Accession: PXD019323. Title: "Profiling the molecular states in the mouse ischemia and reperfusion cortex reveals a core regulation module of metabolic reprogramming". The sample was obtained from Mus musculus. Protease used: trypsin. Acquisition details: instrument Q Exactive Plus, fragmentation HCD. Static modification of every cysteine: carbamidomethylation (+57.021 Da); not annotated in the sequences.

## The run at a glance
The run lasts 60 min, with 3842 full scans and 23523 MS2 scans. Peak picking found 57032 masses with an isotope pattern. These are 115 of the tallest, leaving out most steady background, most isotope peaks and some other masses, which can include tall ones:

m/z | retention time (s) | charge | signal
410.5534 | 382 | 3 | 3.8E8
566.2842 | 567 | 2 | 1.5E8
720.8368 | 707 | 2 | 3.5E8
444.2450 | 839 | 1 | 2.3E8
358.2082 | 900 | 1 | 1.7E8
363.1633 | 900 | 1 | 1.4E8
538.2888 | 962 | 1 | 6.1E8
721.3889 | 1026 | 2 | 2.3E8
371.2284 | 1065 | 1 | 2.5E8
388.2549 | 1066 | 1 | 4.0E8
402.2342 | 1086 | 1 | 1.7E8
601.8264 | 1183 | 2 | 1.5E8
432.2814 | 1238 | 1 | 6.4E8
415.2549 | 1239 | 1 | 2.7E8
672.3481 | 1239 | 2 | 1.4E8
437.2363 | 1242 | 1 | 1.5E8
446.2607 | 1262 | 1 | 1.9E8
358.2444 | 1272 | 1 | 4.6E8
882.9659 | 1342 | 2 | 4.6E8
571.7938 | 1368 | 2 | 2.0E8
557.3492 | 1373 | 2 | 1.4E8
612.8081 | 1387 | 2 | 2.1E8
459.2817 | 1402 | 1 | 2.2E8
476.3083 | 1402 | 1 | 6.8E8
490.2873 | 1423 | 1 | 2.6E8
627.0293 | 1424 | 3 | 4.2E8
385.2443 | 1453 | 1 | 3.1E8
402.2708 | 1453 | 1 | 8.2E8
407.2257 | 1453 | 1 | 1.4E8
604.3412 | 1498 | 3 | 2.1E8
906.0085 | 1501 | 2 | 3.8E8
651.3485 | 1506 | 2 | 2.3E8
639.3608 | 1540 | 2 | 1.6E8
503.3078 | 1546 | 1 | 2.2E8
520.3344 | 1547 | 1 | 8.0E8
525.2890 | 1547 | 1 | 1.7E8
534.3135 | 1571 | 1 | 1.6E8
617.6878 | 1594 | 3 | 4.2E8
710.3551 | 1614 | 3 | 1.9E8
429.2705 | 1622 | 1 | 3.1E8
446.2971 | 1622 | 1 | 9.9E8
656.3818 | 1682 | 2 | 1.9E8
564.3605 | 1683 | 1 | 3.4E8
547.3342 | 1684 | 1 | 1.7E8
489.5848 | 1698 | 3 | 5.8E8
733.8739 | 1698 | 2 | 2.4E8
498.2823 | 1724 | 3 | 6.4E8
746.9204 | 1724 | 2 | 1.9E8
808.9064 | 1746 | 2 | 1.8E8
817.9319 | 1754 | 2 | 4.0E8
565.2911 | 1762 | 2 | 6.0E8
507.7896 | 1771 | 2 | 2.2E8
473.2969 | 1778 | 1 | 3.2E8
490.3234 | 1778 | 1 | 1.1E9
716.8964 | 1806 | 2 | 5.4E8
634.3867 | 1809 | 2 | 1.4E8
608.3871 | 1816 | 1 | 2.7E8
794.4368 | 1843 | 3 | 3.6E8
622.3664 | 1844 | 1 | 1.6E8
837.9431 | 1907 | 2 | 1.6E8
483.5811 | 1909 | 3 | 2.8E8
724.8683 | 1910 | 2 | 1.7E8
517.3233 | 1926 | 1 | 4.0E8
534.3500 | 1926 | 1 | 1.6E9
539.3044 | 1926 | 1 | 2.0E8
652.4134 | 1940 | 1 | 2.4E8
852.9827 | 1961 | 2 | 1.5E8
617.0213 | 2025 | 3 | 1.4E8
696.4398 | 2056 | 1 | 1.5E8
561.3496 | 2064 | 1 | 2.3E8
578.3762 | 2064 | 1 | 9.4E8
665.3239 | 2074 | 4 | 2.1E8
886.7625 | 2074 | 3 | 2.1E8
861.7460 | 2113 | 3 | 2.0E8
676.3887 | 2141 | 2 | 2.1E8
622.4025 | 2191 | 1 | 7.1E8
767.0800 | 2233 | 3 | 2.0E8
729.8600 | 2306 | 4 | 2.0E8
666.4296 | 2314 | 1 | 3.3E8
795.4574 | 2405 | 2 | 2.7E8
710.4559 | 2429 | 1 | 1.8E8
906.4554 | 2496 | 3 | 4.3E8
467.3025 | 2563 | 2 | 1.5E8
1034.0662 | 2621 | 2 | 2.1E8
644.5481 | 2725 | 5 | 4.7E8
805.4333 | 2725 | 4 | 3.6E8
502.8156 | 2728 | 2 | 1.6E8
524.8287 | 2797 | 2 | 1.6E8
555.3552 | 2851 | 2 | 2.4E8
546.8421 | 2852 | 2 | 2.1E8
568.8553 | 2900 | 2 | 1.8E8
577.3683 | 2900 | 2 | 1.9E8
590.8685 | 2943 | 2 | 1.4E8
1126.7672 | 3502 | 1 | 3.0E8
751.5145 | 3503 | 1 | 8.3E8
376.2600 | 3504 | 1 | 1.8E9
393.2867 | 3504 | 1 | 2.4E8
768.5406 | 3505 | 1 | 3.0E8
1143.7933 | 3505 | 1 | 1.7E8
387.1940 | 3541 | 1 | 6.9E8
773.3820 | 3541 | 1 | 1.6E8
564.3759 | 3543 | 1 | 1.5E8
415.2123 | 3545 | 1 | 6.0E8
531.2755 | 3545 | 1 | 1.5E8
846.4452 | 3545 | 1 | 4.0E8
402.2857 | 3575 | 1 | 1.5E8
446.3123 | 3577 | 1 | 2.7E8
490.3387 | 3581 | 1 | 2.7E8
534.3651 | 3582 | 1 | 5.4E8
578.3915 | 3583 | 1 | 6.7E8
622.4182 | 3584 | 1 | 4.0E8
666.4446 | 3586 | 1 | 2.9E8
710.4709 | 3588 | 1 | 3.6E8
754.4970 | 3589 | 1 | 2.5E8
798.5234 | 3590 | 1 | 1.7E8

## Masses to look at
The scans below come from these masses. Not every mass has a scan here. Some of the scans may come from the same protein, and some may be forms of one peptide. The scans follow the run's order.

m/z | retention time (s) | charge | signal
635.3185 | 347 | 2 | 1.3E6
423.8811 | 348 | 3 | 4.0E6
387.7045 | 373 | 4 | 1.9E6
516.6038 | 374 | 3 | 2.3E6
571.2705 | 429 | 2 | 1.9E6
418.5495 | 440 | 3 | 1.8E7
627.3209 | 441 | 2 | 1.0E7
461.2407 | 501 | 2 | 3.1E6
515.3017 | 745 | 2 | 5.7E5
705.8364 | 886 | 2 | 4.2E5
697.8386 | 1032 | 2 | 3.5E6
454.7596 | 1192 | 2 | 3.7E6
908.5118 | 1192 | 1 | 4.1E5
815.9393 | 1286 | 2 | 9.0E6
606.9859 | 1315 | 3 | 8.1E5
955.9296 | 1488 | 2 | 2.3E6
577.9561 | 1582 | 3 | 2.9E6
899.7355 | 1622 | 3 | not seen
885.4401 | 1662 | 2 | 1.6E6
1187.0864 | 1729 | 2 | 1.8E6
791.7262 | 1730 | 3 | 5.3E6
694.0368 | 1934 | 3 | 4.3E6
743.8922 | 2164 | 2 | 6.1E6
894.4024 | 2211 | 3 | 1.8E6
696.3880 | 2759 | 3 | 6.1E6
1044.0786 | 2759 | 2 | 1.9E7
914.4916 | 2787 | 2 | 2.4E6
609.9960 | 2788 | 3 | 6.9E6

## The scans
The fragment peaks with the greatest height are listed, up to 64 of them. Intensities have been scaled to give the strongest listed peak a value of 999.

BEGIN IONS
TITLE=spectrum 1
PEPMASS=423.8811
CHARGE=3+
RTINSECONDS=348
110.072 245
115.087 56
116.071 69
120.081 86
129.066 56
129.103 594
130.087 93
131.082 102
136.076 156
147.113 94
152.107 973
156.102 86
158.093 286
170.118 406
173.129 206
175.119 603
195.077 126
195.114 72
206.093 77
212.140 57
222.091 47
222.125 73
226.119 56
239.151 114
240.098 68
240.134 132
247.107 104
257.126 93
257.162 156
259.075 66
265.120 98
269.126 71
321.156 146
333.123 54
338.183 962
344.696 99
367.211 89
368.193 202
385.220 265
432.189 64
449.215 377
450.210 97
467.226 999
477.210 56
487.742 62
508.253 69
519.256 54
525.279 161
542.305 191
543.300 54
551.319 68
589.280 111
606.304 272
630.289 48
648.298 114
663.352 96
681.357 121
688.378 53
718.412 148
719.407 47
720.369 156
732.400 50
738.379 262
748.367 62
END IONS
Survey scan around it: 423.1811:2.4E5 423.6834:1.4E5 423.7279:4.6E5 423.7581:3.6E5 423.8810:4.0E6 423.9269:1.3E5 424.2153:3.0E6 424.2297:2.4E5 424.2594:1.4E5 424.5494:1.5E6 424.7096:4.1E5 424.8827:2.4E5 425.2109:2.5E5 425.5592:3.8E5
Peptide: KQQM(ox)GK(hib)EYR, highly likely
Labelled peaks: 136.08 (imm. Y); 158.09 (y1-NH3); 175.12 (y1); 239.15 (b2-H2O); 240.13 (b2-NH3); 257.13 (int(QQ)); 257.16 (b2); 321.16 (y2-NH3); 333.12 (int(QM(ox)G)); 338.18 (y2); 367.21 (b3-H2O); 368.19 (b3-NH3); 385.22 (b3); 449.22 (y3-H2O); 467.23 (y3); 525.28 (b5-CH4SO); 589.28 (b5); 663.35 (y4-H2O); 681.36 (y4); 720.37 (y5-H2O); 738.38 (y5)

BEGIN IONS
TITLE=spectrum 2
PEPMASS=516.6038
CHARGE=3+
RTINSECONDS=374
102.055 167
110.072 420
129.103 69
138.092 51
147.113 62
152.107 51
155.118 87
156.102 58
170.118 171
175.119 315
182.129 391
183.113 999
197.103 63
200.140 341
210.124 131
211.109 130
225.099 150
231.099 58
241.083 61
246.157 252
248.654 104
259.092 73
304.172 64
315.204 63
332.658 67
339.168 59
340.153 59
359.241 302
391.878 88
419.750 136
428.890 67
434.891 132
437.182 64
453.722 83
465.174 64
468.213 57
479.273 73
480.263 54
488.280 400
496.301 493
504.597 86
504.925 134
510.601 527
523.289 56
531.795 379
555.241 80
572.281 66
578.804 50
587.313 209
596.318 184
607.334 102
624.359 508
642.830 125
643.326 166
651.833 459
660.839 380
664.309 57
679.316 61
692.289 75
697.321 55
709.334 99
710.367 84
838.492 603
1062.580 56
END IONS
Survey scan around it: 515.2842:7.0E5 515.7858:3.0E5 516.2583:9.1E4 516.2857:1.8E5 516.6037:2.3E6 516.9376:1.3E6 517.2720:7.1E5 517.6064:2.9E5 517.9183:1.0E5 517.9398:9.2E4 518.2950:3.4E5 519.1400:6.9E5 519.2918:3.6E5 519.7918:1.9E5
Peptide: QVEESHK(hib)QHLAR, highly likely
Labelled peaks: 102.06 (imm. E); 110.07 (imm. H); 175.12 (y1); 197.10 (int(SH-CO)); 200.14 (a2); 210.12 (b2-H2O); 211.11 (b2-NH3); 225.10 (int(SH)); 231.10 (int(EE-CO)); 241.08 (int(EE-H2O)); 246.16 (y2); 248.65 (y4++); 259.09 (int(EE)); 304.17 (y5-NH3++); 339.17 (b3-H2O); 340.15 (b3-NH3); 359.24 (y3); 419.75 (y6++); 453.72 (b7-H2O++); 468.21 (b4-H2O); 479.27 (y4-NH3); 488.28 (y7++); 496.30 (y4); 510.60 (precursor-H2O+++); 531.80 (y8++); 555.24 (b5-H2O); 587.31 (y9-H2O++); 596.32 (y9++); 607.33 (y5-NH3); 624.36 (y5); 651.83 (b10++); 660.84 (y10++); 710.37 (y11++); 838.49 (y6); 1062.58 (y8)

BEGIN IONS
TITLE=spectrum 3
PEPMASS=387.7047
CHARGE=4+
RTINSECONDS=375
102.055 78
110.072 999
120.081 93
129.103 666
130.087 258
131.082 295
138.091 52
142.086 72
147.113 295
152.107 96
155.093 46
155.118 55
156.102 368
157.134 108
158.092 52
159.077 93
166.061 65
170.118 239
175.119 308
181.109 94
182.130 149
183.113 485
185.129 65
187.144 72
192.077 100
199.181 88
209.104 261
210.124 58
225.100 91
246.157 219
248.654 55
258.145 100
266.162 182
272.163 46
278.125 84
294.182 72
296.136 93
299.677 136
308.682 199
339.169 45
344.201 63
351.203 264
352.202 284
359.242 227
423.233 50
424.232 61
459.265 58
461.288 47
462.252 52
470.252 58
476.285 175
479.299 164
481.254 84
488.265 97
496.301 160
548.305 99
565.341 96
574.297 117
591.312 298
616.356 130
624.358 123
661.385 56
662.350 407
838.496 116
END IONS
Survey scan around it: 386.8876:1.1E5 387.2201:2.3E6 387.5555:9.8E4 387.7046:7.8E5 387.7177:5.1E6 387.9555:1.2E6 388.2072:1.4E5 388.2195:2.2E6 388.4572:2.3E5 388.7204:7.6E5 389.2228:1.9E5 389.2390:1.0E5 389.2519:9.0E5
Same neutral mass as scan 2, in a different charge state and at about the same time. Recurring here: scan 2's y1, y2, y3, y4, y4++, y5 and y6.
Peptide: QVEESHK(hib)QHLAR, highly likely
Labelled peaks: 102.06 (imm. E); 110.07 (imm. H); 158.09 (y1-NH3); 175.12 (y1); 210.12 (b2-H2O); 246.16 (y2); 248.65 (y4++); 339.17 (b3-H2O); 359.24 (y3); 496.30 (y4); 624.36 (y5); 838.50 (y6)

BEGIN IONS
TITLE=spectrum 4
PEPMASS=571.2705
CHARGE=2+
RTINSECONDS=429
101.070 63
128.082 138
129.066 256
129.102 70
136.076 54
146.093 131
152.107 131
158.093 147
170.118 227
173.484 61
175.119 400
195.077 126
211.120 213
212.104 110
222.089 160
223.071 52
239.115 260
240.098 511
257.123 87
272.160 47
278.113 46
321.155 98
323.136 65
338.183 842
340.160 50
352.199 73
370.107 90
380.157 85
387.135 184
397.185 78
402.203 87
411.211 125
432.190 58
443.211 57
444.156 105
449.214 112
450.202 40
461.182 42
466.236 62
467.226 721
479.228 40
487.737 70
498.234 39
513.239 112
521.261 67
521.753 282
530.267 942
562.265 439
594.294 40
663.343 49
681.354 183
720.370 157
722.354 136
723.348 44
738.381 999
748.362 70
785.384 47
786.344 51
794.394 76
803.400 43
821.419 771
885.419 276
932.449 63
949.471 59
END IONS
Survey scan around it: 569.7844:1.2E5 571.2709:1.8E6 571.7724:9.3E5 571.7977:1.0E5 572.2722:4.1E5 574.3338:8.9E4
Against scan 1, the neutral mass is about 128.10 Da lighter. Recurring here: scan 1's y1, y2, y3, y4 and y5. Moved by the same mass: that scan's b3 to 257.12 (b2 here), b5 to 461.18 (b4 here).
Peptide: QQM(ox)GK(hib)EYR, highly likely
Labelled peaks: 101.07 (a1); 136.08 (imm. Y); 158.09 (y1-NH3); 175.12 (y1); 239.12 (b2-H2O); 240.10 (b2-NH3); 257.12 (b2); 272.16 (int(GK(hib))); 321.16 (y2-NH3); 338.18 (y2); 340.16 (b3-CH4SO); 387.14 (b3-NH3); 397.19 (b4-CH4SO); 411.21 (y6-CH4SO++); 443.21 (y6++); 444.16 (b4-NH3); 449.21 (y3-H2O); 450.20 (y3-NH3); 461.18 (b4); 467.23 (y3); 498.23 (y7-H2O++); 562.27 (precursor-H2O++); 663.34 (y4-H2O); 681.35 (y4); 720.37 (y5-H2O); 738.38 (y5); 786.34 (b6-H2O); 821.42 (y6-CH4SO); 885.42 (y6); 949.47 (y7-CH4SO)

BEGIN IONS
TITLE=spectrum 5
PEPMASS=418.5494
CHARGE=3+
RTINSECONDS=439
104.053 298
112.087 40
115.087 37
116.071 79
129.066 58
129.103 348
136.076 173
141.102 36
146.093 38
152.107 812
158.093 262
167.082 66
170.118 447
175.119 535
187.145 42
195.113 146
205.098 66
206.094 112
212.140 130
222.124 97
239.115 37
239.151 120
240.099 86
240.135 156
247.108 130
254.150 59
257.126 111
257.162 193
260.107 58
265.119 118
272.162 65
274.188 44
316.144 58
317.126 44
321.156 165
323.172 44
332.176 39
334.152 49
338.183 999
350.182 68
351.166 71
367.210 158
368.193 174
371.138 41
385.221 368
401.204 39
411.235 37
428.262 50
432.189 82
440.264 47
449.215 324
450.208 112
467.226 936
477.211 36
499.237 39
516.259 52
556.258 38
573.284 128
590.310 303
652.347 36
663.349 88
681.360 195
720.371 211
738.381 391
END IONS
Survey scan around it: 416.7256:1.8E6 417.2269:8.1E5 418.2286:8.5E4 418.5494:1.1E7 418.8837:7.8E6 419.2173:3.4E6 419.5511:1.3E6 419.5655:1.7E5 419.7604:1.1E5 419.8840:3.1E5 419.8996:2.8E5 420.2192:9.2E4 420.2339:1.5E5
Compared with scan 1, this peptide measures about 16.00 Da lighter. Recurring here: scan 1's b2, b3, y1, y2, y3, y4 and y5. Moved by the same mass: scan 1's b5 to 573.28.
Peptide: KQQMGK(hib)EYR, highly likely
Labelled peaks: 104.05 (imm. M); 112.09 (imm. R-NH3); 136.08 (imm. Y); 158.09 (y1-NH3); 175.12 (y1); 239.15 (b2-H2O); 240.14 (b2-NH3); 257.13 (int(QQ)); 257.16 (b2); 260.11 (int(QM)); 272.16 (int(GK(hib))); 321.16 (y2-NH3); 332.18 (y4-H2O++); 338.18 (y2); 367.21 (b3-H2O); 368.19 (b3-NH3); 385.22 (b3); 401.20 (int(GK(hib)E)); 449.22 (y3-H2O); 467.23 (y3); 516.26 (b4); 556.26 (b5-NH3); 573.28 (b5); 663.35 (y4-H2O); 681.36 (y4); 720.37 (y5-H2O); 738.38 (y5)

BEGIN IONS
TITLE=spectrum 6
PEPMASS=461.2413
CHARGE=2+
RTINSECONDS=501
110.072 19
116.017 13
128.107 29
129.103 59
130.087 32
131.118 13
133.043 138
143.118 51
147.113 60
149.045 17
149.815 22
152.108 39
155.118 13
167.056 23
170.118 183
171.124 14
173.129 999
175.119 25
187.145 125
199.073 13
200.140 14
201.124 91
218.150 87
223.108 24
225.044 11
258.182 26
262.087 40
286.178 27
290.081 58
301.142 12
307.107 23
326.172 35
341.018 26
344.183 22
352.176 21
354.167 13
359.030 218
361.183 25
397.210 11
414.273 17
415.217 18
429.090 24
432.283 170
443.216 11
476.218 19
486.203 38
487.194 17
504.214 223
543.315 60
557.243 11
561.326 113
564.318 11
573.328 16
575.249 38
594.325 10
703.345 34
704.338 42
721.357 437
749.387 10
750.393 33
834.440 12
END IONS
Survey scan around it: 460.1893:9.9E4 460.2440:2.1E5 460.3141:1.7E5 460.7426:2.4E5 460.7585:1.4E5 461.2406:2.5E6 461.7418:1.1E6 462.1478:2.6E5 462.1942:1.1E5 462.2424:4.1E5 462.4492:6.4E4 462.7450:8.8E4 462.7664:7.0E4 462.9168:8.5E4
Peptide: SLCEK(hib)AK, highly likely
Labelled peaks: 129.10 (y1-H2O); 130.09 (y1-NH3); 133.04 (imm. C(cam)); 147.11 (y1); 173.13 (a2); 200.14 (y2-H2O); 201.12 (b2); 218.15 (y2); 258.18 (int(K(hib)A-CO)); 262.09 (int(CE-CO)); 286.18 (int(K(hib)A)); 290.08 (int(CE)); 326.17 (int(EK(hib)-H2O)); 344.18 (int(EK(hib))); 352.18 (y5-H2O++); 361.18 (y5++); 397.21 (int(EK(hib)A-H2O)); 414.27 (y3-H2O); 415.22 (int(EK(hib)A)); 432.28 (y3); 486.20 (int(CEK(hib)-H2O)); 504.21 (int(CEK(hib))); 543.32 (y4-H2O); 561.33 (y4); 575.25 (int(CEK(hib)A)); 703.35 (y5-H2O); 721.36 (y5); 834.44 (y6)

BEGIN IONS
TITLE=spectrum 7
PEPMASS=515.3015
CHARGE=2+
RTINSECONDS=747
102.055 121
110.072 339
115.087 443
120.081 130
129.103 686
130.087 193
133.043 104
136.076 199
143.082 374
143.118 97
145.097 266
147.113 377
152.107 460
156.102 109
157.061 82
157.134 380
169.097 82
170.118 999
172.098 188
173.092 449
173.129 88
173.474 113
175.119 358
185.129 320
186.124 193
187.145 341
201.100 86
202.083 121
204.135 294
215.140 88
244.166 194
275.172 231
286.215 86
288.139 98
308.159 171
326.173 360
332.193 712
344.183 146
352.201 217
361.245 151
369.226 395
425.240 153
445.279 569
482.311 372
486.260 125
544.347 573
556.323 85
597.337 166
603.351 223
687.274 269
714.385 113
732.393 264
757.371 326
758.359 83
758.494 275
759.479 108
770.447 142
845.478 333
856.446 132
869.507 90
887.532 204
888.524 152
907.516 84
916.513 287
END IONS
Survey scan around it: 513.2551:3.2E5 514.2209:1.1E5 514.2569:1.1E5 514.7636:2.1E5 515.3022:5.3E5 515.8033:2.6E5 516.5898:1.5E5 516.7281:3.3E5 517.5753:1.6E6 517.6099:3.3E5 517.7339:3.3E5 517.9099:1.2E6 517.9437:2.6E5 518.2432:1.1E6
Peptide: IALENQK(hib)K, highly likely
Labelled peaks: 102.06 (imm. E); 129.10 (y1-H2O); 130.09 (y1-NH3); 147.11 (y1); 157.13 (a2); 185.13 (b2); 361.25 (y2); 603.35 (y4); 714.39 (y5-H2O); 732.39 (y5); 845.48 (y6); 916.51 (y7)

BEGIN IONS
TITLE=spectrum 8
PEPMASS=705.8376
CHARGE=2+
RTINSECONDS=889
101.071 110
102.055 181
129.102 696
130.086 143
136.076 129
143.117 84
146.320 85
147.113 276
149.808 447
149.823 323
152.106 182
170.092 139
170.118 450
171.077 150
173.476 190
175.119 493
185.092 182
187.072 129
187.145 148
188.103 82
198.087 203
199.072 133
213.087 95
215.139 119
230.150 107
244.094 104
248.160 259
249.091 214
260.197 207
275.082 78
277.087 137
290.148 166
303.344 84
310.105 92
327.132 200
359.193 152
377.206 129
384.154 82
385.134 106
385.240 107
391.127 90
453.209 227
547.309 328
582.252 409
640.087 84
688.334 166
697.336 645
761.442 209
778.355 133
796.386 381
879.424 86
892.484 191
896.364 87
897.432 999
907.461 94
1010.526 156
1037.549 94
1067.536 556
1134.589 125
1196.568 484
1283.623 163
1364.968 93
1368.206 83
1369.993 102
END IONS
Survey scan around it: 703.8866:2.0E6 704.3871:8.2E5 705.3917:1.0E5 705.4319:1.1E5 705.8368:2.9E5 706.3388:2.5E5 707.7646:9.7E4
Peptide: M(ox)ENQMK(hib)GLETK, highly likely
Labelled peaks: 101.07 (imm. Q); 102.06 (imm. E); 129.10 (y1-H2O); 130.09 (y1-NH3); 147.11 (y1); 213.09 (b2-CH4SO); 230.15 (y2-H2O); 248.16 (y2); 249.09 (a2); 277.09 (b2); 327.13 (b3-CH4SO); 359.19 (y3-H2O); 377.21 (y3); 391.13 (b3); 547.31 (y5); 582.25 (b9++); 761.44 (y6); 892.48 (y7); 1134.59 (y9)

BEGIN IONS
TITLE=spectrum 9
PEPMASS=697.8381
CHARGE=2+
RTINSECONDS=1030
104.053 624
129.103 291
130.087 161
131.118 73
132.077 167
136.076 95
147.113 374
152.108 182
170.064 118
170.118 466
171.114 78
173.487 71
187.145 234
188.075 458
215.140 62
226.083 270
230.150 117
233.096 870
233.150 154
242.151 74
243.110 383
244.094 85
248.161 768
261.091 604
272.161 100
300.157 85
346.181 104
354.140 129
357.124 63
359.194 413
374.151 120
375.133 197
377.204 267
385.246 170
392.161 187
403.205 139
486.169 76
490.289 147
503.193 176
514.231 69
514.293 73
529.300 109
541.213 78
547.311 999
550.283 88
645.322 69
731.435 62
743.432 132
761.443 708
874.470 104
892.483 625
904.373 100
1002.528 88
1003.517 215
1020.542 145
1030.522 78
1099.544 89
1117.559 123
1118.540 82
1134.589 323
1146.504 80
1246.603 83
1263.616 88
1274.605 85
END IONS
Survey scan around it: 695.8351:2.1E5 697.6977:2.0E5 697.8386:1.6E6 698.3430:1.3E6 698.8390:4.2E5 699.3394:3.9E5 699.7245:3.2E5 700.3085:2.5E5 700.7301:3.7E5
Relative to scan 8, this peptide measures about 16.00 Da lighter. The peaks in common include that scan's y1, y2, y3, y5, y6, y7 and y9. Shifted by that mass: that scan's b2 to 261.09, b3 to 375.13.
Peptide: MENQMK(hib)GLETK, highly likely
Labelled peaks: 104.05 (imm. M); 129.10 (y1-H2O); 130.09 (y1-NH3); 147.11 (y1); 171.11 (int(GL)); 226.08 (int(EN-H2O)); 230.15 (y2-H2O); 233.10 (a2); 243.11 (int(NQ)); 244.09 (int(EN)); 248.16 (y2); 261.09 (b2); 272.16 (int(K(hib)G)); 300.16 (int(GLE)); 346.18 (int(MK(hib))); 357.12 (b3-H2O); 359.19 (y3-H2O); 374.15 (int(NQM)); 375.13 (b3); 377.20 (y3); 385.25 (int(K(hib)GL)); 403.21 (int(MK(hib)G)); 486.17 (b4-NH3); 490.29 (y4); 503.19 (b4); 529.30 (y5-H2O); 547.31 (y5); 743.43 (y6-H2O); 761.44 (y6); 874.47 (y7-H2O); 892.48 (y7); 1002.53 (y8-H2O); 1003.52 (y8-NH3); 1020.54 (y8); 1117.56 (y9-NH3); 1134.59 (y9); 1246.60 (y10-NH3)

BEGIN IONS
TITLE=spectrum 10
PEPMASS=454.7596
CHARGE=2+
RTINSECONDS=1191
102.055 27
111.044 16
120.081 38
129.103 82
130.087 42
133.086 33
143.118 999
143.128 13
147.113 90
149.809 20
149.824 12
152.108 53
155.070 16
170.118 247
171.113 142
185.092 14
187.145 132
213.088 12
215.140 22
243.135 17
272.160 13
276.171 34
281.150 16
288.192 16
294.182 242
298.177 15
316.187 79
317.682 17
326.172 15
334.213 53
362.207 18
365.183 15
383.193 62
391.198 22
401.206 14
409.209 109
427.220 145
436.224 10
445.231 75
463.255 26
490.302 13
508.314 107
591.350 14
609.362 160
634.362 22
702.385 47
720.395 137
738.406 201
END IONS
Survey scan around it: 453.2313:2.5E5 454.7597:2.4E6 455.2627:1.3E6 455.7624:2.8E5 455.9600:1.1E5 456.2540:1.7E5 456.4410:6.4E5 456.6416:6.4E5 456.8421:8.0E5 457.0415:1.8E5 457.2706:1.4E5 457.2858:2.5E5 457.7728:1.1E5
Peptide: GLETK(hib)FK, highly likely
Labelled peaks: 102.06 (imm. E); 120.08 (imm. F); 129.10 (y1-H2O); 130.09 (y1-NH3); 143.12 (a2); 147.11 (y1); 171.11 (b2); 215.14 (int(LE-CO)); 243.14 (int(LE)); 272.16 (a3); 276.17 (y2-H2O); 288.19 (int(TK(hib)-CO)); 294.18 (y2); 298.18 (int(TK(hib)-H2O)); 316.19 (int(TK(hib))); 334.21 (int(K(hib)F-CO)); 362.21 (int(K(hib)F)); 383.19 (b4-H2O); 401.21 (b4); 427.22 (int(ETK(hib)-H2O)); 445.23 (int(ETK(hib))); 463.26 (int(TK(hib)F)); 490.30 (y3-H2O); 508.31 (y3); 591.35 (y4-H2O); 609.36 (y4); 720.40 (y5-H2O); 738.41 (y5)

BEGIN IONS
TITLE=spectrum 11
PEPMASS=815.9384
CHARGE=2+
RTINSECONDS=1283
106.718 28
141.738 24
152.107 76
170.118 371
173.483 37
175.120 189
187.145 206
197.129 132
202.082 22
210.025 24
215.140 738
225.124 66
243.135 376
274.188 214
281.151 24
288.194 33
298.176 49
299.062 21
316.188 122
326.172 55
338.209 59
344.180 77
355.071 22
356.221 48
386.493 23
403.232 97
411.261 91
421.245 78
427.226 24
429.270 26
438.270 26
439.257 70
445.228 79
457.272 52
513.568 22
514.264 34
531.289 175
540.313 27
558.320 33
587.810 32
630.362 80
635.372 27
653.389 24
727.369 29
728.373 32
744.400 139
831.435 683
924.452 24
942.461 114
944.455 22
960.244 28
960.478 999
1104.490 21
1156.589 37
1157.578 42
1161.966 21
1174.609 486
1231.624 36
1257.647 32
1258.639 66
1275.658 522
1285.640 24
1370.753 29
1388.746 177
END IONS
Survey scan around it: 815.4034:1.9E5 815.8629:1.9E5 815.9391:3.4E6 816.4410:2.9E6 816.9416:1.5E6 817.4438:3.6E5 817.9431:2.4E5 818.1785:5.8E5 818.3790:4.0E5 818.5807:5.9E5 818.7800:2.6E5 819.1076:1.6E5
Peptide: EILTK(hib)ESNVQEVR, highly likely
Labelled peaks: 175.12 (y1); 202.08 (int(SN)); 215.14 (a2); 225.12 (b2-H2O); 243.14 (b2); 274.19 (y2); 288.19 (int(TK(hib)-CO)); 298.18 (int(TK(hib)-H2O)); 316.19 (int(TK(hib))); 326.17 (int(K(hib)E-H2O)); 338.21 (b3-H2O); 344.18 (int(K(hib)E)); 356.22 (b3); 403.23 (y3); 429.27 (a4); 439.26 (b4-H2O); 445.23 (int(TK(hib)E)); 457.27 (b4); 514.26 (y4-NH3); 531.29 (y4); 587.81 (y9++); 630.36 (y5); 653.39 (b5-H2O); 727.37 (y6-NH3); 744.40 (y6); 831.44 (y7); 942.46 (y8-H2O); 960.48 (y8); 1157.58 (y9-NH3); 1174.61 (y9); 1257.65 (y10-H2O); 1258.64 (y10-NH3); 1275.66 (y10); 1388.75 (y11)

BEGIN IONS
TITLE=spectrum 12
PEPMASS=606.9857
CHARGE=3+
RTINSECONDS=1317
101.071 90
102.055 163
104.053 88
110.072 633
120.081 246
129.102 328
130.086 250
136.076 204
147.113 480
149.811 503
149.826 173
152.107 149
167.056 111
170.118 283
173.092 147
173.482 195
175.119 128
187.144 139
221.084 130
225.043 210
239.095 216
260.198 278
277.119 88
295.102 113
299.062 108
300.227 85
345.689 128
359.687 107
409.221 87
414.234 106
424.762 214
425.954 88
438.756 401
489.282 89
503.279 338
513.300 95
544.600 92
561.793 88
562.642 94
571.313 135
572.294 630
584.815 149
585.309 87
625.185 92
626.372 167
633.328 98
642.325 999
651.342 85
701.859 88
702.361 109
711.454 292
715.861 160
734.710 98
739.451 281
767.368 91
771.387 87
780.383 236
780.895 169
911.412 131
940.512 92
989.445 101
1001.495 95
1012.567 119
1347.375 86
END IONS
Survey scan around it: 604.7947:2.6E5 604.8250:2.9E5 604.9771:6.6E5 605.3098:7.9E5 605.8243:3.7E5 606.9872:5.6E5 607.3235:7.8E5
Peptide: RPTK(hib)GIHEYDFEIK, more likely than not
Labelled peaks: 102.06 (imm. E); 110.07 (imm. H); 120.08 (imm. F); 129.10 (y1-H2O); 130.09 (y1-NH3); 136.08 (imm. Y); 147.11 (y1); 260.20 (y2); 277.12 (int(FE)); 438.76 (b7++); 503.28 (b8++); 584.82 (b9++); 626.37 (b5); 633.33 (y5-H2O); 642.33 (b10++); 651.34 (y5); 711.45 (a6); 715.86 (b11++); 739.45 (b6); 771.39 (b12-H2O++); 780.38 (b12++)

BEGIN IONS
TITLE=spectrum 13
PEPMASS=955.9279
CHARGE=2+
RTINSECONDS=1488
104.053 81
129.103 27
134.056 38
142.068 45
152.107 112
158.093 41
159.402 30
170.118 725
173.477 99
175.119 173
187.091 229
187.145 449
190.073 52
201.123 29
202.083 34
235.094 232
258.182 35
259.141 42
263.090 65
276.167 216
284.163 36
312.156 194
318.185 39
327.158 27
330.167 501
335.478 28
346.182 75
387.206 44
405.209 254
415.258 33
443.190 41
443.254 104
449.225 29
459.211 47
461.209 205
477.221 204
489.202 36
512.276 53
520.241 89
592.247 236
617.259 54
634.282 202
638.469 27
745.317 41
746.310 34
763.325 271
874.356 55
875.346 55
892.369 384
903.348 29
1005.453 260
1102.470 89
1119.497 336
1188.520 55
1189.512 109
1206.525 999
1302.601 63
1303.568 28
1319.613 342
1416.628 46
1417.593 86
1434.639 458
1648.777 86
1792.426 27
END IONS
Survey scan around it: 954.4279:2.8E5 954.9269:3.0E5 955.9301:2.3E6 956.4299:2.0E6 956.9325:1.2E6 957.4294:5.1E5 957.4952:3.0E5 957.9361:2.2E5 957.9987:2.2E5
Peptide: MMK(hib)DISNLEENDETR, highly likely
Labelled peaks: 104.05 (imm. M); 158.09 (y1-NH3); 175.12 (y1); 201.12 (int(IS)); 202.08 (int(SN)); 235.09 (a2); 259.14 (y2-NH3); 263.09 (b2); 276.17 (y2); 318.19 (int(MK(hib)-CO)); 330.17 (int(K(hib)D)); 346.18 (int(MK(hib))); 405.21 (y3); 443.25 (int(K(hib)DI)); 449.23 (a3); 459.21 (b3-H2O); 461.21 (int(MK(hib)D)); 477.22 (b3); 520.24 (y4); 592.25 (b4); 617.26 (y5-NH3); 634.28 (y5); 745.32 (y6-H2O); 763.33 (y6); 874.36 (y7-H2O); 875.35 (y7-NH3); 892.37 (y7); 1005.45 (y8); 1102.47 (y9-NH3); 1119.50 (y9); 1188.52 (y10-H2O); 1189.51 (y10-NH3); 1206.53 (y10); 1319.61 (y11); 1416.63 (y12-H2O); 1434.64 (y12); 1648.78 (y13)

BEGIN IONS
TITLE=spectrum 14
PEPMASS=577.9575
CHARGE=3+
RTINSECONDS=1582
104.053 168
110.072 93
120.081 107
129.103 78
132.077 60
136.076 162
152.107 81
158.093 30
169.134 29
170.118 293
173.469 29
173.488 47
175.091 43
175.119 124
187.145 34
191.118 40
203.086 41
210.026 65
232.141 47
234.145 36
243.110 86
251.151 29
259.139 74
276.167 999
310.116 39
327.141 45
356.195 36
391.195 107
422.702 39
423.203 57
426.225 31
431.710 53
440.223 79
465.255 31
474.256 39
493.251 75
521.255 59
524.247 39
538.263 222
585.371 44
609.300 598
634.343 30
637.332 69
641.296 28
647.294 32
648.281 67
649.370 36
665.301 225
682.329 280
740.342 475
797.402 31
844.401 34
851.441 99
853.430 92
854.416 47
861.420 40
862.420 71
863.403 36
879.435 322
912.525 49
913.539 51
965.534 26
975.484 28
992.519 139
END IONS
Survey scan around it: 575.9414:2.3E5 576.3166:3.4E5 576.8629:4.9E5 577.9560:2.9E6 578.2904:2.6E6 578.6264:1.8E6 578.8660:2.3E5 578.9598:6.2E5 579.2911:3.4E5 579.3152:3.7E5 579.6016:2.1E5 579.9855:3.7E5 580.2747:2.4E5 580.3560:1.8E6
Peptide: NQLHGDK(hib)LMAFDTR, highly likely
Labelled peaks: 104.05 (imm. M); 110.07 (imm. H); 120.08 (imm. F); 158.09 (y1-NH3); 175.09 (int(MA-CO)); 175.12 (y1); 203.09 (int(MA)); 243.11 (b2); 251.15 (int(LH)); 259.14 (y2-NH3); 276.17 (y2); 310.12 (int(HGD)); 356.20 (b3); 391.20 (y3); 423.20 (int(LHGD)); 431.71 (b7-NH3++); 440.22 (b7++); 465.26 (a4); 493.25 (b4); 524.25 (int(HGDK(hib))); 538.26 (y4); 609.30 (y5); 647.29 (b6-H2O); 648.28 (b6-NH3); 665.30 (b6); 740.34 (y6); 851.44 (a7); 853.43 (y7); 861.42 (b7-H2O); 879.44 (b7); 975.48 (b8-NH3); 992.52 (b8)

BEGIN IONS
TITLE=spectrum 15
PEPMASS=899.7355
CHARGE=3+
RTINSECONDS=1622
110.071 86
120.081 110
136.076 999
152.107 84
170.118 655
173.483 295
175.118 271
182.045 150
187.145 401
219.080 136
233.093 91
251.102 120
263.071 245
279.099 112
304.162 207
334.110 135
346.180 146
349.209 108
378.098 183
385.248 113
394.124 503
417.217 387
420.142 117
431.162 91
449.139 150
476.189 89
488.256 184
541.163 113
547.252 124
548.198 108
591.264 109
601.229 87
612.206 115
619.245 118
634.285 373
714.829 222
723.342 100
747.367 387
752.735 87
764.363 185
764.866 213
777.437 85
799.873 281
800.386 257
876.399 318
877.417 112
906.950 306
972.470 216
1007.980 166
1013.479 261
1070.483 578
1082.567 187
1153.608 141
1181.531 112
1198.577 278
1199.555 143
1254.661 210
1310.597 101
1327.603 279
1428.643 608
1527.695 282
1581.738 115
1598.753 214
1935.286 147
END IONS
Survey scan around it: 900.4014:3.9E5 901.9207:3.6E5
Peptide: YDDM(ox)AAAMK(hib)AVTEQGHELSNEER, highly likely
Labelled peaks: 110.07 (imm. H); 136.08 (imm. Y); 175.12 (y1); 219.08 (int(M(ox)A)); 251.10 (a2); 263.07 (int(DM(ox))); 279.10 (b2); 304.16 (y2); 334.11 (int(DM(ox)A)); 346.18 (int(MK(hib))); 378.10 (int(DDM(ox))); 385.25 (int(K(hib)AV)); 394.12 (b3); 417.22 (int(AMK(hib))); 449.14 (int(DDM(ox)A)); 488.26 (int(AAMK(hib))); 541.16 (b4); 547.25 (y4); 591.26 (y10-NH3++); 612.21 (b5); 634.29 (y5); 714.83 (y12++); 747.37 (y6); 764.36 (y13++); 764.87 (y13++ isotope); 799.87 (y14++); 876.40 (y7); 906.95 (y15++); 972.47 (y16++); 1007.98 (y17++); 1013.48 (y8); 1070.48 (y9); 1181.53 (y10-NH3); 1327.60 (y11); 1428.64 (y12); 1527.70 (y13); 1581.74 (y14-NH3); 1598.75 (y14)

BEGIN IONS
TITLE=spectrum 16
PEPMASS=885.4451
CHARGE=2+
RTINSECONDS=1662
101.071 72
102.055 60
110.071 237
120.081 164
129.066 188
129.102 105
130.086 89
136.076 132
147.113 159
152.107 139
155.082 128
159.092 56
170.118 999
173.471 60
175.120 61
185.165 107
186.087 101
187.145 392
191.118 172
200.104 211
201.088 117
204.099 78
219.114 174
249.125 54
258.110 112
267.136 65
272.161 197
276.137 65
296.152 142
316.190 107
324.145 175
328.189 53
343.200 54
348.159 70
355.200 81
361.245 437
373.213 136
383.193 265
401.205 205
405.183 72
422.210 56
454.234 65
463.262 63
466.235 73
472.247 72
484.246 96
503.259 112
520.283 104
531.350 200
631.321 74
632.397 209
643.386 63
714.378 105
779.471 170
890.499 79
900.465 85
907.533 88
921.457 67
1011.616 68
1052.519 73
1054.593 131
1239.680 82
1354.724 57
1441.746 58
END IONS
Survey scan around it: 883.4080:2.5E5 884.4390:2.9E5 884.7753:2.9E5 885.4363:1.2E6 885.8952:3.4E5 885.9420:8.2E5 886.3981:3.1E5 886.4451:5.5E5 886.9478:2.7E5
Peptide: AGAESDGQFQFTGIK(hib)K, highly likely
Labelled peaks: 101.07 (a2); 102.06 (imm. E); 120.08 (imm. F); 129.07 (b2); 129.10 (y1-H2O); 130.09 (y1-NH3); 147.11 (y1); 200.10 (b3); 258.11 (int(GAE)); 272.16 (int(TGI)); 361.25 (y2); 531.35 (y4); 632.40 (y5); 779.47 (y6); 890.50 (y7-NH3); 907.53 (y7); 1054.59 (y8); 1239.68 (y10); 1354.72 (y11); 1441.75 (y12)

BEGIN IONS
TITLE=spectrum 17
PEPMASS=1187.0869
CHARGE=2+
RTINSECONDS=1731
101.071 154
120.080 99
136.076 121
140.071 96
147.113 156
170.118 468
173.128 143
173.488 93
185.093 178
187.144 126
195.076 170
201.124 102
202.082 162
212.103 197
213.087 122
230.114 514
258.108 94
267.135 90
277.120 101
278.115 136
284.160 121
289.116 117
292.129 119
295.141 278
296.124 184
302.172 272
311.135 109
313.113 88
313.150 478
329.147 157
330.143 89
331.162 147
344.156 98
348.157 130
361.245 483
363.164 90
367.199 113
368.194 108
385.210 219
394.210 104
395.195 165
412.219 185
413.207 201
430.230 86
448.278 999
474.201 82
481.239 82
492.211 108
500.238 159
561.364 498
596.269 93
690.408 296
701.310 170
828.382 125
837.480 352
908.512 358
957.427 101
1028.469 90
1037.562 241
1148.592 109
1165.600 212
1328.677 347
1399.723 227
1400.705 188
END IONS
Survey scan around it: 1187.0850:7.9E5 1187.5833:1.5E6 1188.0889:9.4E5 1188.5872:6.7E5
Peptide: QTTVSNSQQAYQEAFEISK(hib)K, highly likely
Labelled peaks: 101.07 (a1); 120.08 (imm. F); 136.08 (imm. Y); 147.11 (y1); 173.13 (int(TV-CO)); 201.12 (int(TV)); 202.08 (int(SN)); 212.10 (b2-H2O); 213.09 (b2-NH3); 230.11 (b2); 258.11 (int(QE)); 277.12 (int(FE)); 284.16 (int(SK(hib)-H2O)); 289.12 (int(SNS)); 292.13 (int(YQ)); 302.17 (int(SK(hib))); 311.14 (int(QEA-H2O)); 313.15 (b3-H2O); 329.15 (int(QEA)); 330.14 (int(NSQ)); 331.16 (b3); 344.16 (int(SQQ)); 348.16 (int(EAF)); 361.25 (y2); 363.16 (int(QAY)); 412.22 (b4-H2O); 413.21 (b4-NH3); 430.23 (b4); 448.28 (y3); 492.21 (int(AYQE)); 500.24 (b5-NH3); 561.36 (y4); 690.41 (y5); 701.31 (b7-NH3); 828.38 (b8-H2O); 837.48 (y6); 908.51 (y7); 957.43 (b9-NH3); 1028.47 (b10-NH3); 1037.56 (y8); 1148.59 (y9-NH3); 1165.60 (y9); 1328.68 (y10); 1399.72 (y11)

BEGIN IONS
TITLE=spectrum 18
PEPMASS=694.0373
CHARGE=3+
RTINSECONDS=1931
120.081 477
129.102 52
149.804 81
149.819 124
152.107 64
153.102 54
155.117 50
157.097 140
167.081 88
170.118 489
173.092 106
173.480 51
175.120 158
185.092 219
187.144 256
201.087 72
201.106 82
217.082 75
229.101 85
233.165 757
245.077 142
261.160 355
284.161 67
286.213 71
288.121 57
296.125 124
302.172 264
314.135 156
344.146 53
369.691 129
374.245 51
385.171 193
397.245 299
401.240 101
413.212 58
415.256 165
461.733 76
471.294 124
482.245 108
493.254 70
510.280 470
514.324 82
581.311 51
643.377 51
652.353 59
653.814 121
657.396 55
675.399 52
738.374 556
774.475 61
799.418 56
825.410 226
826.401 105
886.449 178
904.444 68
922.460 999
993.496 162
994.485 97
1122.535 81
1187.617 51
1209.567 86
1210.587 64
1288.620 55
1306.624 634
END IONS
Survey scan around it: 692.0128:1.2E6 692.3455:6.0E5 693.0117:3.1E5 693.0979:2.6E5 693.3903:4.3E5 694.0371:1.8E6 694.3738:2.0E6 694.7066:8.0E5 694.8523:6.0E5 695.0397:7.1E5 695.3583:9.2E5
Peptide: FILSK(hib)VPSEAPSPMPTHR, highly likely
Labelled peaks: 120.08 (imm. F); 157.10 (int(PS-CO)); 167.08 (int(PS-H2O)); 173.09 (int(EA-CO)); 175.12 (y1); 185.09 (int(PS)); 201.09 (int(EA)); 201.11 (int(PM-CO)); 217.08 (int(SE)); 229.10 (int(PM)); 233.17 (a2); 261.16 (b2); 284.16 (int(VPS)); 288.12 (int(SEA)); 296.13 (int(PSE-H2O)); 302.17 (int(SK(hib))); 314.14 (int(PSE)); 369.69 (y6++); 374.25 (b3); 385.17 (int(PSEA)); 397.25 (int(LSK(hib)-H2O)); 401.24 (int(SK(hib)V)); 415.26 (int(LSK(hib))); 461.73 (y8++); 493.25 (y4-NH3); 510.28 (y4); 514.32 (int(LSK(hib)V)); 653.81 (y12++); 657.40 (b5-H2O); 738.37 (y6); 774.48 (b6); 825.41 (y7); 904.44 (y8-H2O); 922.46 (y8); 993.50 (y9); 1122.54 (y10); 1209.57 (y11); 1288.62 (y12-H2O); 1306.62 (y12)

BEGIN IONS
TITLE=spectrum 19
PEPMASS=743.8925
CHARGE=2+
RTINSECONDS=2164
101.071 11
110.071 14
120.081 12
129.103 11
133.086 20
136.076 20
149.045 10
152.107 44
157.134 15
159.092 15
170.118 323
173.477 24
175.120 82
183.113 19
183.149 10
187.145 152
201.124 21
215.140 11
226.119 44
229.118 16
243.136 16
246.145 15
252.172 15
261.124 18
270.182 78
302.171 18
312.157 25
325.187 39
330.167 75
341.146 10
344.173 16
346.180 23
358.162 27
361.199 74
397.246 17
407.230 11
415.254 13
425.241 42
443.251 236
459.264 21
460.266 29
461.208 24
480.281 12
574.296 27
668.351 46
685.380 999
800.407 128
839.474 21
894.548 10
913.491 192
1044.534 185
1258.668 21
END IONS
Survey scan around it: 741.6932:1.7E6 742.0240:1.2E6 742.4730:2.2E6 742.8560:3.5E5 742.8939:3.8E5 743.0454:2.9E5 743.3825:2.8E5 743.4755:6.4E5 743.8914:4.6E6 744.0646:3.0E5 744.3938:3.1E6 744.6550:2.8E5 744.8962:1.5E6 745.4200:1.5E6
Peptide: LDK(hib)MLDPQVWR, highly likely
Labelled peaks: 101.07 (imm. Q); 159.09 (imm. W); 175.12 (y1); 201.12 (a2); 226.12 (int(PQ)); 229.12 (b2); 302.17 (int(DK(hib)-CO)); 325.19 (int(PQV)); 330.17 (int(DK(hib))); 341.15 (int(DPQ)); 344.17 (y2-NH3); 346.18 (int(K(hib)M)); 361.20 (y2); 415.25 (a3); 425.24 (b3-H2O); 443.25 (b3); 459.26 (int(K(hib)ML)); 460.27 (y3); 461.21 (int(DK(hib)M)); 574.30 (b4); 668.35 (y5-NH3); 685.38 (y5); 800.41 (y6); 913.49 (y7); 1044.53 (y8); 1258.67 (y9)

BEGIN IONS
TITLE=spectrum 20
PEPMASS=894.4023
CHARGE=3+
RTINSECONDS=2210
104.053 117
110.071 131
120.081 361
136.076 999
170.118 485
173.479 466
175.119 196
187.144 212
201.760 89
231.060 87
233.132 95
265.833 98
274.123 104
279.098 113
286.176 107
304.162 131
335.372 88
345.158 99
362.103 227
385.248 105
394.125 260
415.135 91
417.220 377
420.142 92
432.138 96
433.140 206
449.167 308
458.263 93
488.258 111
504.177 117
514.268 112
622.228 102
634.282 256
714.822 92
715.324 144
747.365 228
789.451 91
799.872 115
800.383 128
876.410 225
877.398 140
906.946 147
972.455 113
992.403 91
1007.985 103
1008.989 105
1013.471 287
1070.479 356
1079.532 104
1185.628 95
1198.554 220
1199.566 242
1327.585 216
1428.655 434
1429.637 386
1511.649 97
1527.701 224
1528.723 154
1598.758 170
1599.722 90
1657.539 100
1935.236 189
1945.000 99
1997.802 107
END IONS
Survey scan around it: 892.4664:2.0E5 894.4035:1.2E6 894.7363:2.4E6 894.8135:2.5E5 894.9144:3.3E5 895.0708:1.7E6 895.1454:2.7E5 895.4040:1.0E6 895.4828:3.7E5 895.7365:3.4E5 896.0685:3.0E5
Against scan 15, this peptide measures about 16.00 Da lighter. The peaks in common include scan 15's y12, y12++, y13, y14, y14++, y15++, y16++ and y17++.
Peptide: YDDMAAAMK(hib)AVTEQGHELSNEER, highly likely
Labelled peaks: 104.05 (imm. M); 110.07 (imm. H); 136.08 (imm. Y); 175.12 (y1); 231.06 (int(DD)); 274.12 (y4++); 279.10 (b2); 286.18 (int(K(hib)A)); 304.16 (y2); 345.16 (int(MAAA)); 362.10 (int(DDM)); 385.25 (int(K(hib)AV)); 394.13 (b3); 417.22 (int(AMK(hib))); 433.14 (int(DDMA)); 488.26 (int(AAMK(hib))); 634.28 (y5); 714.82 (y12++); 715.32 (y12++ isotope); 747.37 (y6); 799.87 (y14++); 876.41 (y7); 906.95 (y15++); 972.46 (y16++); 1007.99 (y17++); 1013.47 (y8); 1070.48 (y9); 1198.55 (y10); 1199.57 (y10 isotope); 1327.59 (y11); 1428.66 (y12); 1527.70 (y13); 1598.76 (y14)

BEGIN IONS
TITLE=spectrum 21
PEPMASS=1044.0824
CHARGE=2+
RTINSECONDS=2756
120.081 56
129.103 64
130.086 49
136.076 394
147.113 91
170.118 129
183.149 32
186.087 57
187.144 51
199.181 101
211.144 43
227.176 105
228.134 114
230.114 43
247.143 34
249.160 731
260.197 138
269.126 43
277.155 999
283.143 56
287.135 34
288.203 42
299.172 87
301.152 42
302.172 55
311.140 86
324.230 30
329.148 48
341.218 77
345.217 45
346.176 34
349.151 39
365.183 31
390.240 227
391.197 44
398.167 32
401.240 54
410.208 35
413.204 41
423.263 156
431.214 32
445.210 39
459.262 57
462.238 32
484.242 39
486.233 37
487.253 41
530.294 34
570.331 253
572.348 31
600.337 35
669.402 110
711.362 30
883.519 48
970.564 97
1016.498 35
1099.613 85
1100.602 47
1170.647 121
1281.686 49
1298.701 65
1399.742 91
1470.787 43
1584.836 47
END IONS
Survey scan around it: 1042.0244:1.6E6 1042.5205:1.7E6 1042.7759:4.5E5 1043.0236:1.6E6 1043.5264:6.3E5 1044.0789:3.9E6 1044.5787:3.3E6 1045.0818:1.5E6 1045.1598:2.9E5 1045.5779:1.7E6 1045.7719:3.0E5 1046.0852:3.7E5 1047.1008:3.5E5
Peptide: YLILNATQAESK(hib)VFYLK, highly likely
Labelled peaks: 120.08 (imm. F); 129.10 (y1-H2O); 130.09 (y1-NH3); 136.08 (imm. Y); 147.11 (y1); 186.09 (int(NA)); 199.18 (int(LI-CO)); 227.18 (int(LI)); 228.13 (int(LN)); 230.11 (int(TQ)); 247.14 (int(VF)); 249.16 (a2); 260.20 (y2); 269.13 (int(NAT-H2O)); 277.16 (b2); 283.14 (int(FY-CO)); 287.14 (int(NAT)); 299.17 (int(LNA)); 301.15 (int(ATQ)); 302.17 (int(SK(hib))); 311.14 (int(FY)); 329.15 (int(QAE)); 341.22 (int(ILN)); 390.24 (b3); 401.24 (int(SK(hib)V)); 410.21 (int(VFY)); 413.20 (int(ESK(hib)-H2O)); 423.26 (y3); 431.21 (int(ESK(hib))); 570.33 (y4); 600.34 (b5-NH3); 669.40 (y5); 970.56 (y7); 1099.61 (y8); 1170.65 (y9); 1281.69 (y10-NH3); 1298.70 (y10); 1399.74 (y11); 1470.79 (y12); 1584.84 (y13)

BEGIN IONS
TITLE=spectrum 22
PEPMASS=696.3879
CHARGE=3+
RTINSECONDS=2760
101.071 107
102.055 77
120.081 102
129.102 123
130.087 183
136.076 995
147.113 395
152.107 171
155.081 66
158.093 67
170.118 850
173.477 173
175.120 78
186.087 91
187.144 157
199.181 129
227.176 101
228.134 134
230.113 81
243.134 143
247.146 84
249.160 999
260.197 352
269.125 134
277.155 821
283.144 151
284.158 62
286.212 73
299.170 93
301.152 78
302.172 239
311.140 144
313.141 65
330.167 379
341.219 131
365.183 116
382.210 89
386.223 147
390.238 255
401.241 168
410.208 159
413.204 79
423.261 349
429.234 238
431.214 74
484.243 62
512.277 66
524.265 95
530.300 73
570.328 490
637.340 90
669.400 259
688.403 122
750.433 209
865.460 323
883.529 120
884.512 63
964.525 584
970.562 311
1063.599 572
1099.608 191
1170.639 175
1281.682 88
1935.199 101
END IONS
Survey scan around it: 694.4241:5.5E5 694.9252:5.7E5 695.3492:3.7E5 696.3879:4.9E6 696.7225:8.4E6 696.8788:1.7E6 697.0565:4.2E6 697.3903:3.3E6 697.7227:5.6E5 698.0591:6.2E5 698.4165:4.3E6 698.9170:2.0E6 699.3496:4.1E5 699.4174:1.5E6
Same neutral mass as scan 21, in a different charge state and at about the same time. The peaks in common include that scan's y1, y2, y3, y4, y5, y7, y8 and y9.
Peptide: YLILNATQAESK(hib)VFYLK, highly likely
Labelled peaks: 101.07 (imm. Q); 102.06 (imm. E); 120.08 (imm. F); 129.10 (y1-H2O); 130.09 (y1-NH3); 136.08 (imm. Y); 147.11 (y1); 158.09 (int(NA-CO)); 186.09 (int(NA)); 199.18 (int(LI-CO)); 227.18 (int(LI)); 228.13 (int(LN)); 230.11 (int(TQ)); 247.15 (int(VF)); 249.16 (a2); 260.20 (y2); 277.16 (b2); 283.14 (int(FY-CO)); 299.17 (int(LNA)); 301.15 (int(ATQ)); 302.17 (int(SK(hib))); 311.14 (int(FY)); 341.22 (int(ILN)); 390.24 (b3); 401.24 (int(SK(hib)V)); 410.21 (int(VFY)); 413.20 (int(ESK(hib)-H2O)); 423.26 (y3); 431.21 (int(ESK(hib))); 570.33 (y4); 669.40 (y5); 688.40 (b6); 883.53 (y6); 970.56 (y7); 1099.61 (y8); 1170.64 (y9); 1281.68 (y10-NH3)

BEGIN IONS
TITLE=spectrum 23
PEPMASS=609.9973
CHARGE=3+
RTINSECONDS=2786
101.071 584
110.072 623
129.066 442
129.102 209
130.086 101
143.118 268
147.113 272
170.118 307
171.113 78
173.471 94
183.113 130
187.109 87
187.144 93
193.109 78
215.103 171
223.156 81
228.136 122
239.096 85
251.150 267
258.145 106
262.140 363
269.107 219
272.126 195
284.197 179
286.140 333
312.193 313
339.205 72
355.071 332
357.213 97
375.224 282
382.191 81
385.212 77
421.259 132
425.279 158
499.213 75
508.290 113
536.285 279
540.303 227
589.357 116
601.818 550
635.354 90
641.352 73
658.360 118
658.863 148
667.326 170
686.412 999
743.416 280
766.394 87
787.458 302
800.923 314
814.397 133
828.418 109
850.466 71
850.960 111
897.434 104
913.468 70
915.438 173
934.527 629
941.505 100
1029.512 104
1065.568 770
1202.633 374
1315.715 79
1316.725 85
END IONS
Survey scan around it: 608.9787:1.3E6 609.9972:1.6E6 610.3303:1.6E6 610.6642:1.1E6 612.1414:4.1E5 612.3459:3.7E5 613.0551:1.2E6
Peptide: GAVDGILHMFTPK(hib)LDK, highly likely
Labelled peaks: 101.07 (a2); 110.07 (imm. H); 129.07 (b2); 129.10 (y1-H2O); 130.09 (y1-NH3); 143.12 (int(AV-CO)); 147.11 (y1); 171.11 (int(AV)); 187.11 (int(VD-CO)); 215.10 (int(VD)); 223.16 (int(LH-CO)); 228.14 (b3); 251.15 (int(LH)); 262.14 (y2); 269.11 (int(HM)); 272.13 (int(VDG)); 284.20 (int(GIL)); 286.14 (int(AVD)); 312.19 (int(PK(hib))); 357.21 (y3-H2O); 375.22 (y3); 382.19 (int(LHM)); 385.21 (int(VDGI)); 421.26 (int(GILH)); 425.28 (int(PK(hib)L)); 540.30 (int(PK(hib)LD)); 589.36 (y4); 601.82 (y9++); 658.36 (y10++); 658.86 (y10++ isotope); 686.41 (y5); 743.42 (y12++); 787.46 (y6); 800.92 (y13++); 850.47 (y14++); 850.96 (y14++ isotope); 934.53 (y7); 1065.57 (y8); 1202.63 (y9); 1315.72 (y10); 1316.73 (y10 isotope)

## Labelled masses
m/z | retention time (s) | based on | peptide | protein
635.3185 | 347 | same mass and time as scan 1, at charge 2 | KQQM(ox)GK(hib)EYR | Ywhab
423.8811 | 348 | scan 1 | KQQM(ox)GK(hib)EYR | Ywhab
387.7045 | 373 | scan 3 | QVEESHK(hib)QHLAR | Olfm1
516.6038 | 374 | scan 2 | QVEESHK(hib)QHLAR | Olfm1
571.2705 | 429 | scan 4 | QQM(ox)GK(hib)EYR | Ywhab
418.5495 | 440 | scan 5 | KQQMGK(hib)EYR | Ywhab
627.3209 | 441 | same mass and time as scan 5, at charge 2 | KQQMGK(hib)EYR | Ywhab
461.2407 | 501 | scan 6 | SLCEK(hib)AK | Ppp2ca
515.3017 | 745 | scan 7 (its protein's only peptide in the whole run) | IALENQK(hib)K | Stx4 (rests on one peptide)
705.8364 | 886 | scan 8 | M(ox)ENQMK(hib)GLETK | Olfm1
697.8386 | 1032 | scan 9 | MENQMK(hib)GLETK | Olfm1
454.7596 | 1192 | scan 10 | GLETK(hib)FK | Olfm1
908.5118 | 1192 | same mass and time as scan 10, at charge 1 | GLETK(hib)FK | Olfm1
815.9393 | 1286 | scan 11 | EILTK(hib)ESNVQEVR | Ppp2ca (or a close relative)
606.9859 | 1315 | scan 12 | RPTK(hib)GIHEYDFEIK (uncertain) | Gna13, if the peptide is right
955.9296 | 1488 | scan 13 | MMK(hib)DISNLEENDETR | Slc6a17
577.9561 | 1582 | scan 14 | NQLHGDK(hib)LMAFDTR | Gna13
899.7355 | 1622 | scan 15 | YDDM(ox)AAAMK(hib)AVTEQGHELSNEER | Ywhab
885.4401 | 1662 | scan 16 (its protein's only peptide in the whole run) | AGAESDGQFQFTGIK(hib)K | Atp5mk (rests on one peptide)
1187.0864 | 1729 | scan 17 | QTTVSNSQQAYQEAFEISK(hib)K | Ywhab
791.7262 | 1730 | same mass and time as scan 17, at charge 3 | QTTVSNSQQAYQEAFEISK(hib)K | Ywhab
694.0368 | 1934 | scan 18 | FILSK(hib)VPSEAPSPMPTHR | Slc6a17
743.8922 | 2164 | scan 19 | LDK(hib)MLDPQVWR | Slc6a17
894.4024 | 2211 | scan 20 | YDDMAAAMK(hib)AVTEQGHELSNEER | Ywhab
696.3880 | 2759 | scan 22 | YLILNATQAESK(hib)VFYLK | Ywhab
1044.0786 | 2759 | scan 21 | YLILNATQAESK(hib)VFYLK | Ywhab
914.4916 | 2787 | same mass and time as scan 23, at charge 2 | GAVDGILHMFTPK(hib)LDK | Slc6a17
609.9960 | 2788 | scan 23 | GAVDGILHMFTPK(hib)LDK | Slc6a17

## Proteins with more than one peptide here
- Scans 1, 4, 5, 15, 17, 20, 21 and 22: 5 peptides of 14-3-3 protein beta/alpha (Ywhab, Q9CQV8). These scans cover residues 21-43, 77-85, 106-122 and 141-160 of its 246 residues.
- Scans 2, 3, 8, 9 and 10: 3 peptides of Noelin (Olfm1, O88998). These scans cover residues 125-149 of its 485 residues.
- Scans 6 and 11: 2 peptides of Serine/threonine-protein phosphatase 2A catalytic subunit alpha isoform (Ppp2ca, P63330). These scans cover residues 30-49 of its 309 residues. 1 of the peptides could also come from a close relative.
- Scans 13, 18, 19 and 23: 4 peptides of Sodium-dependent neutral amino acid transporter SLC6A17 (Slc6a17, Q8BJI1). These scans cover residues 276-299 and 660-692 of its 727 residues.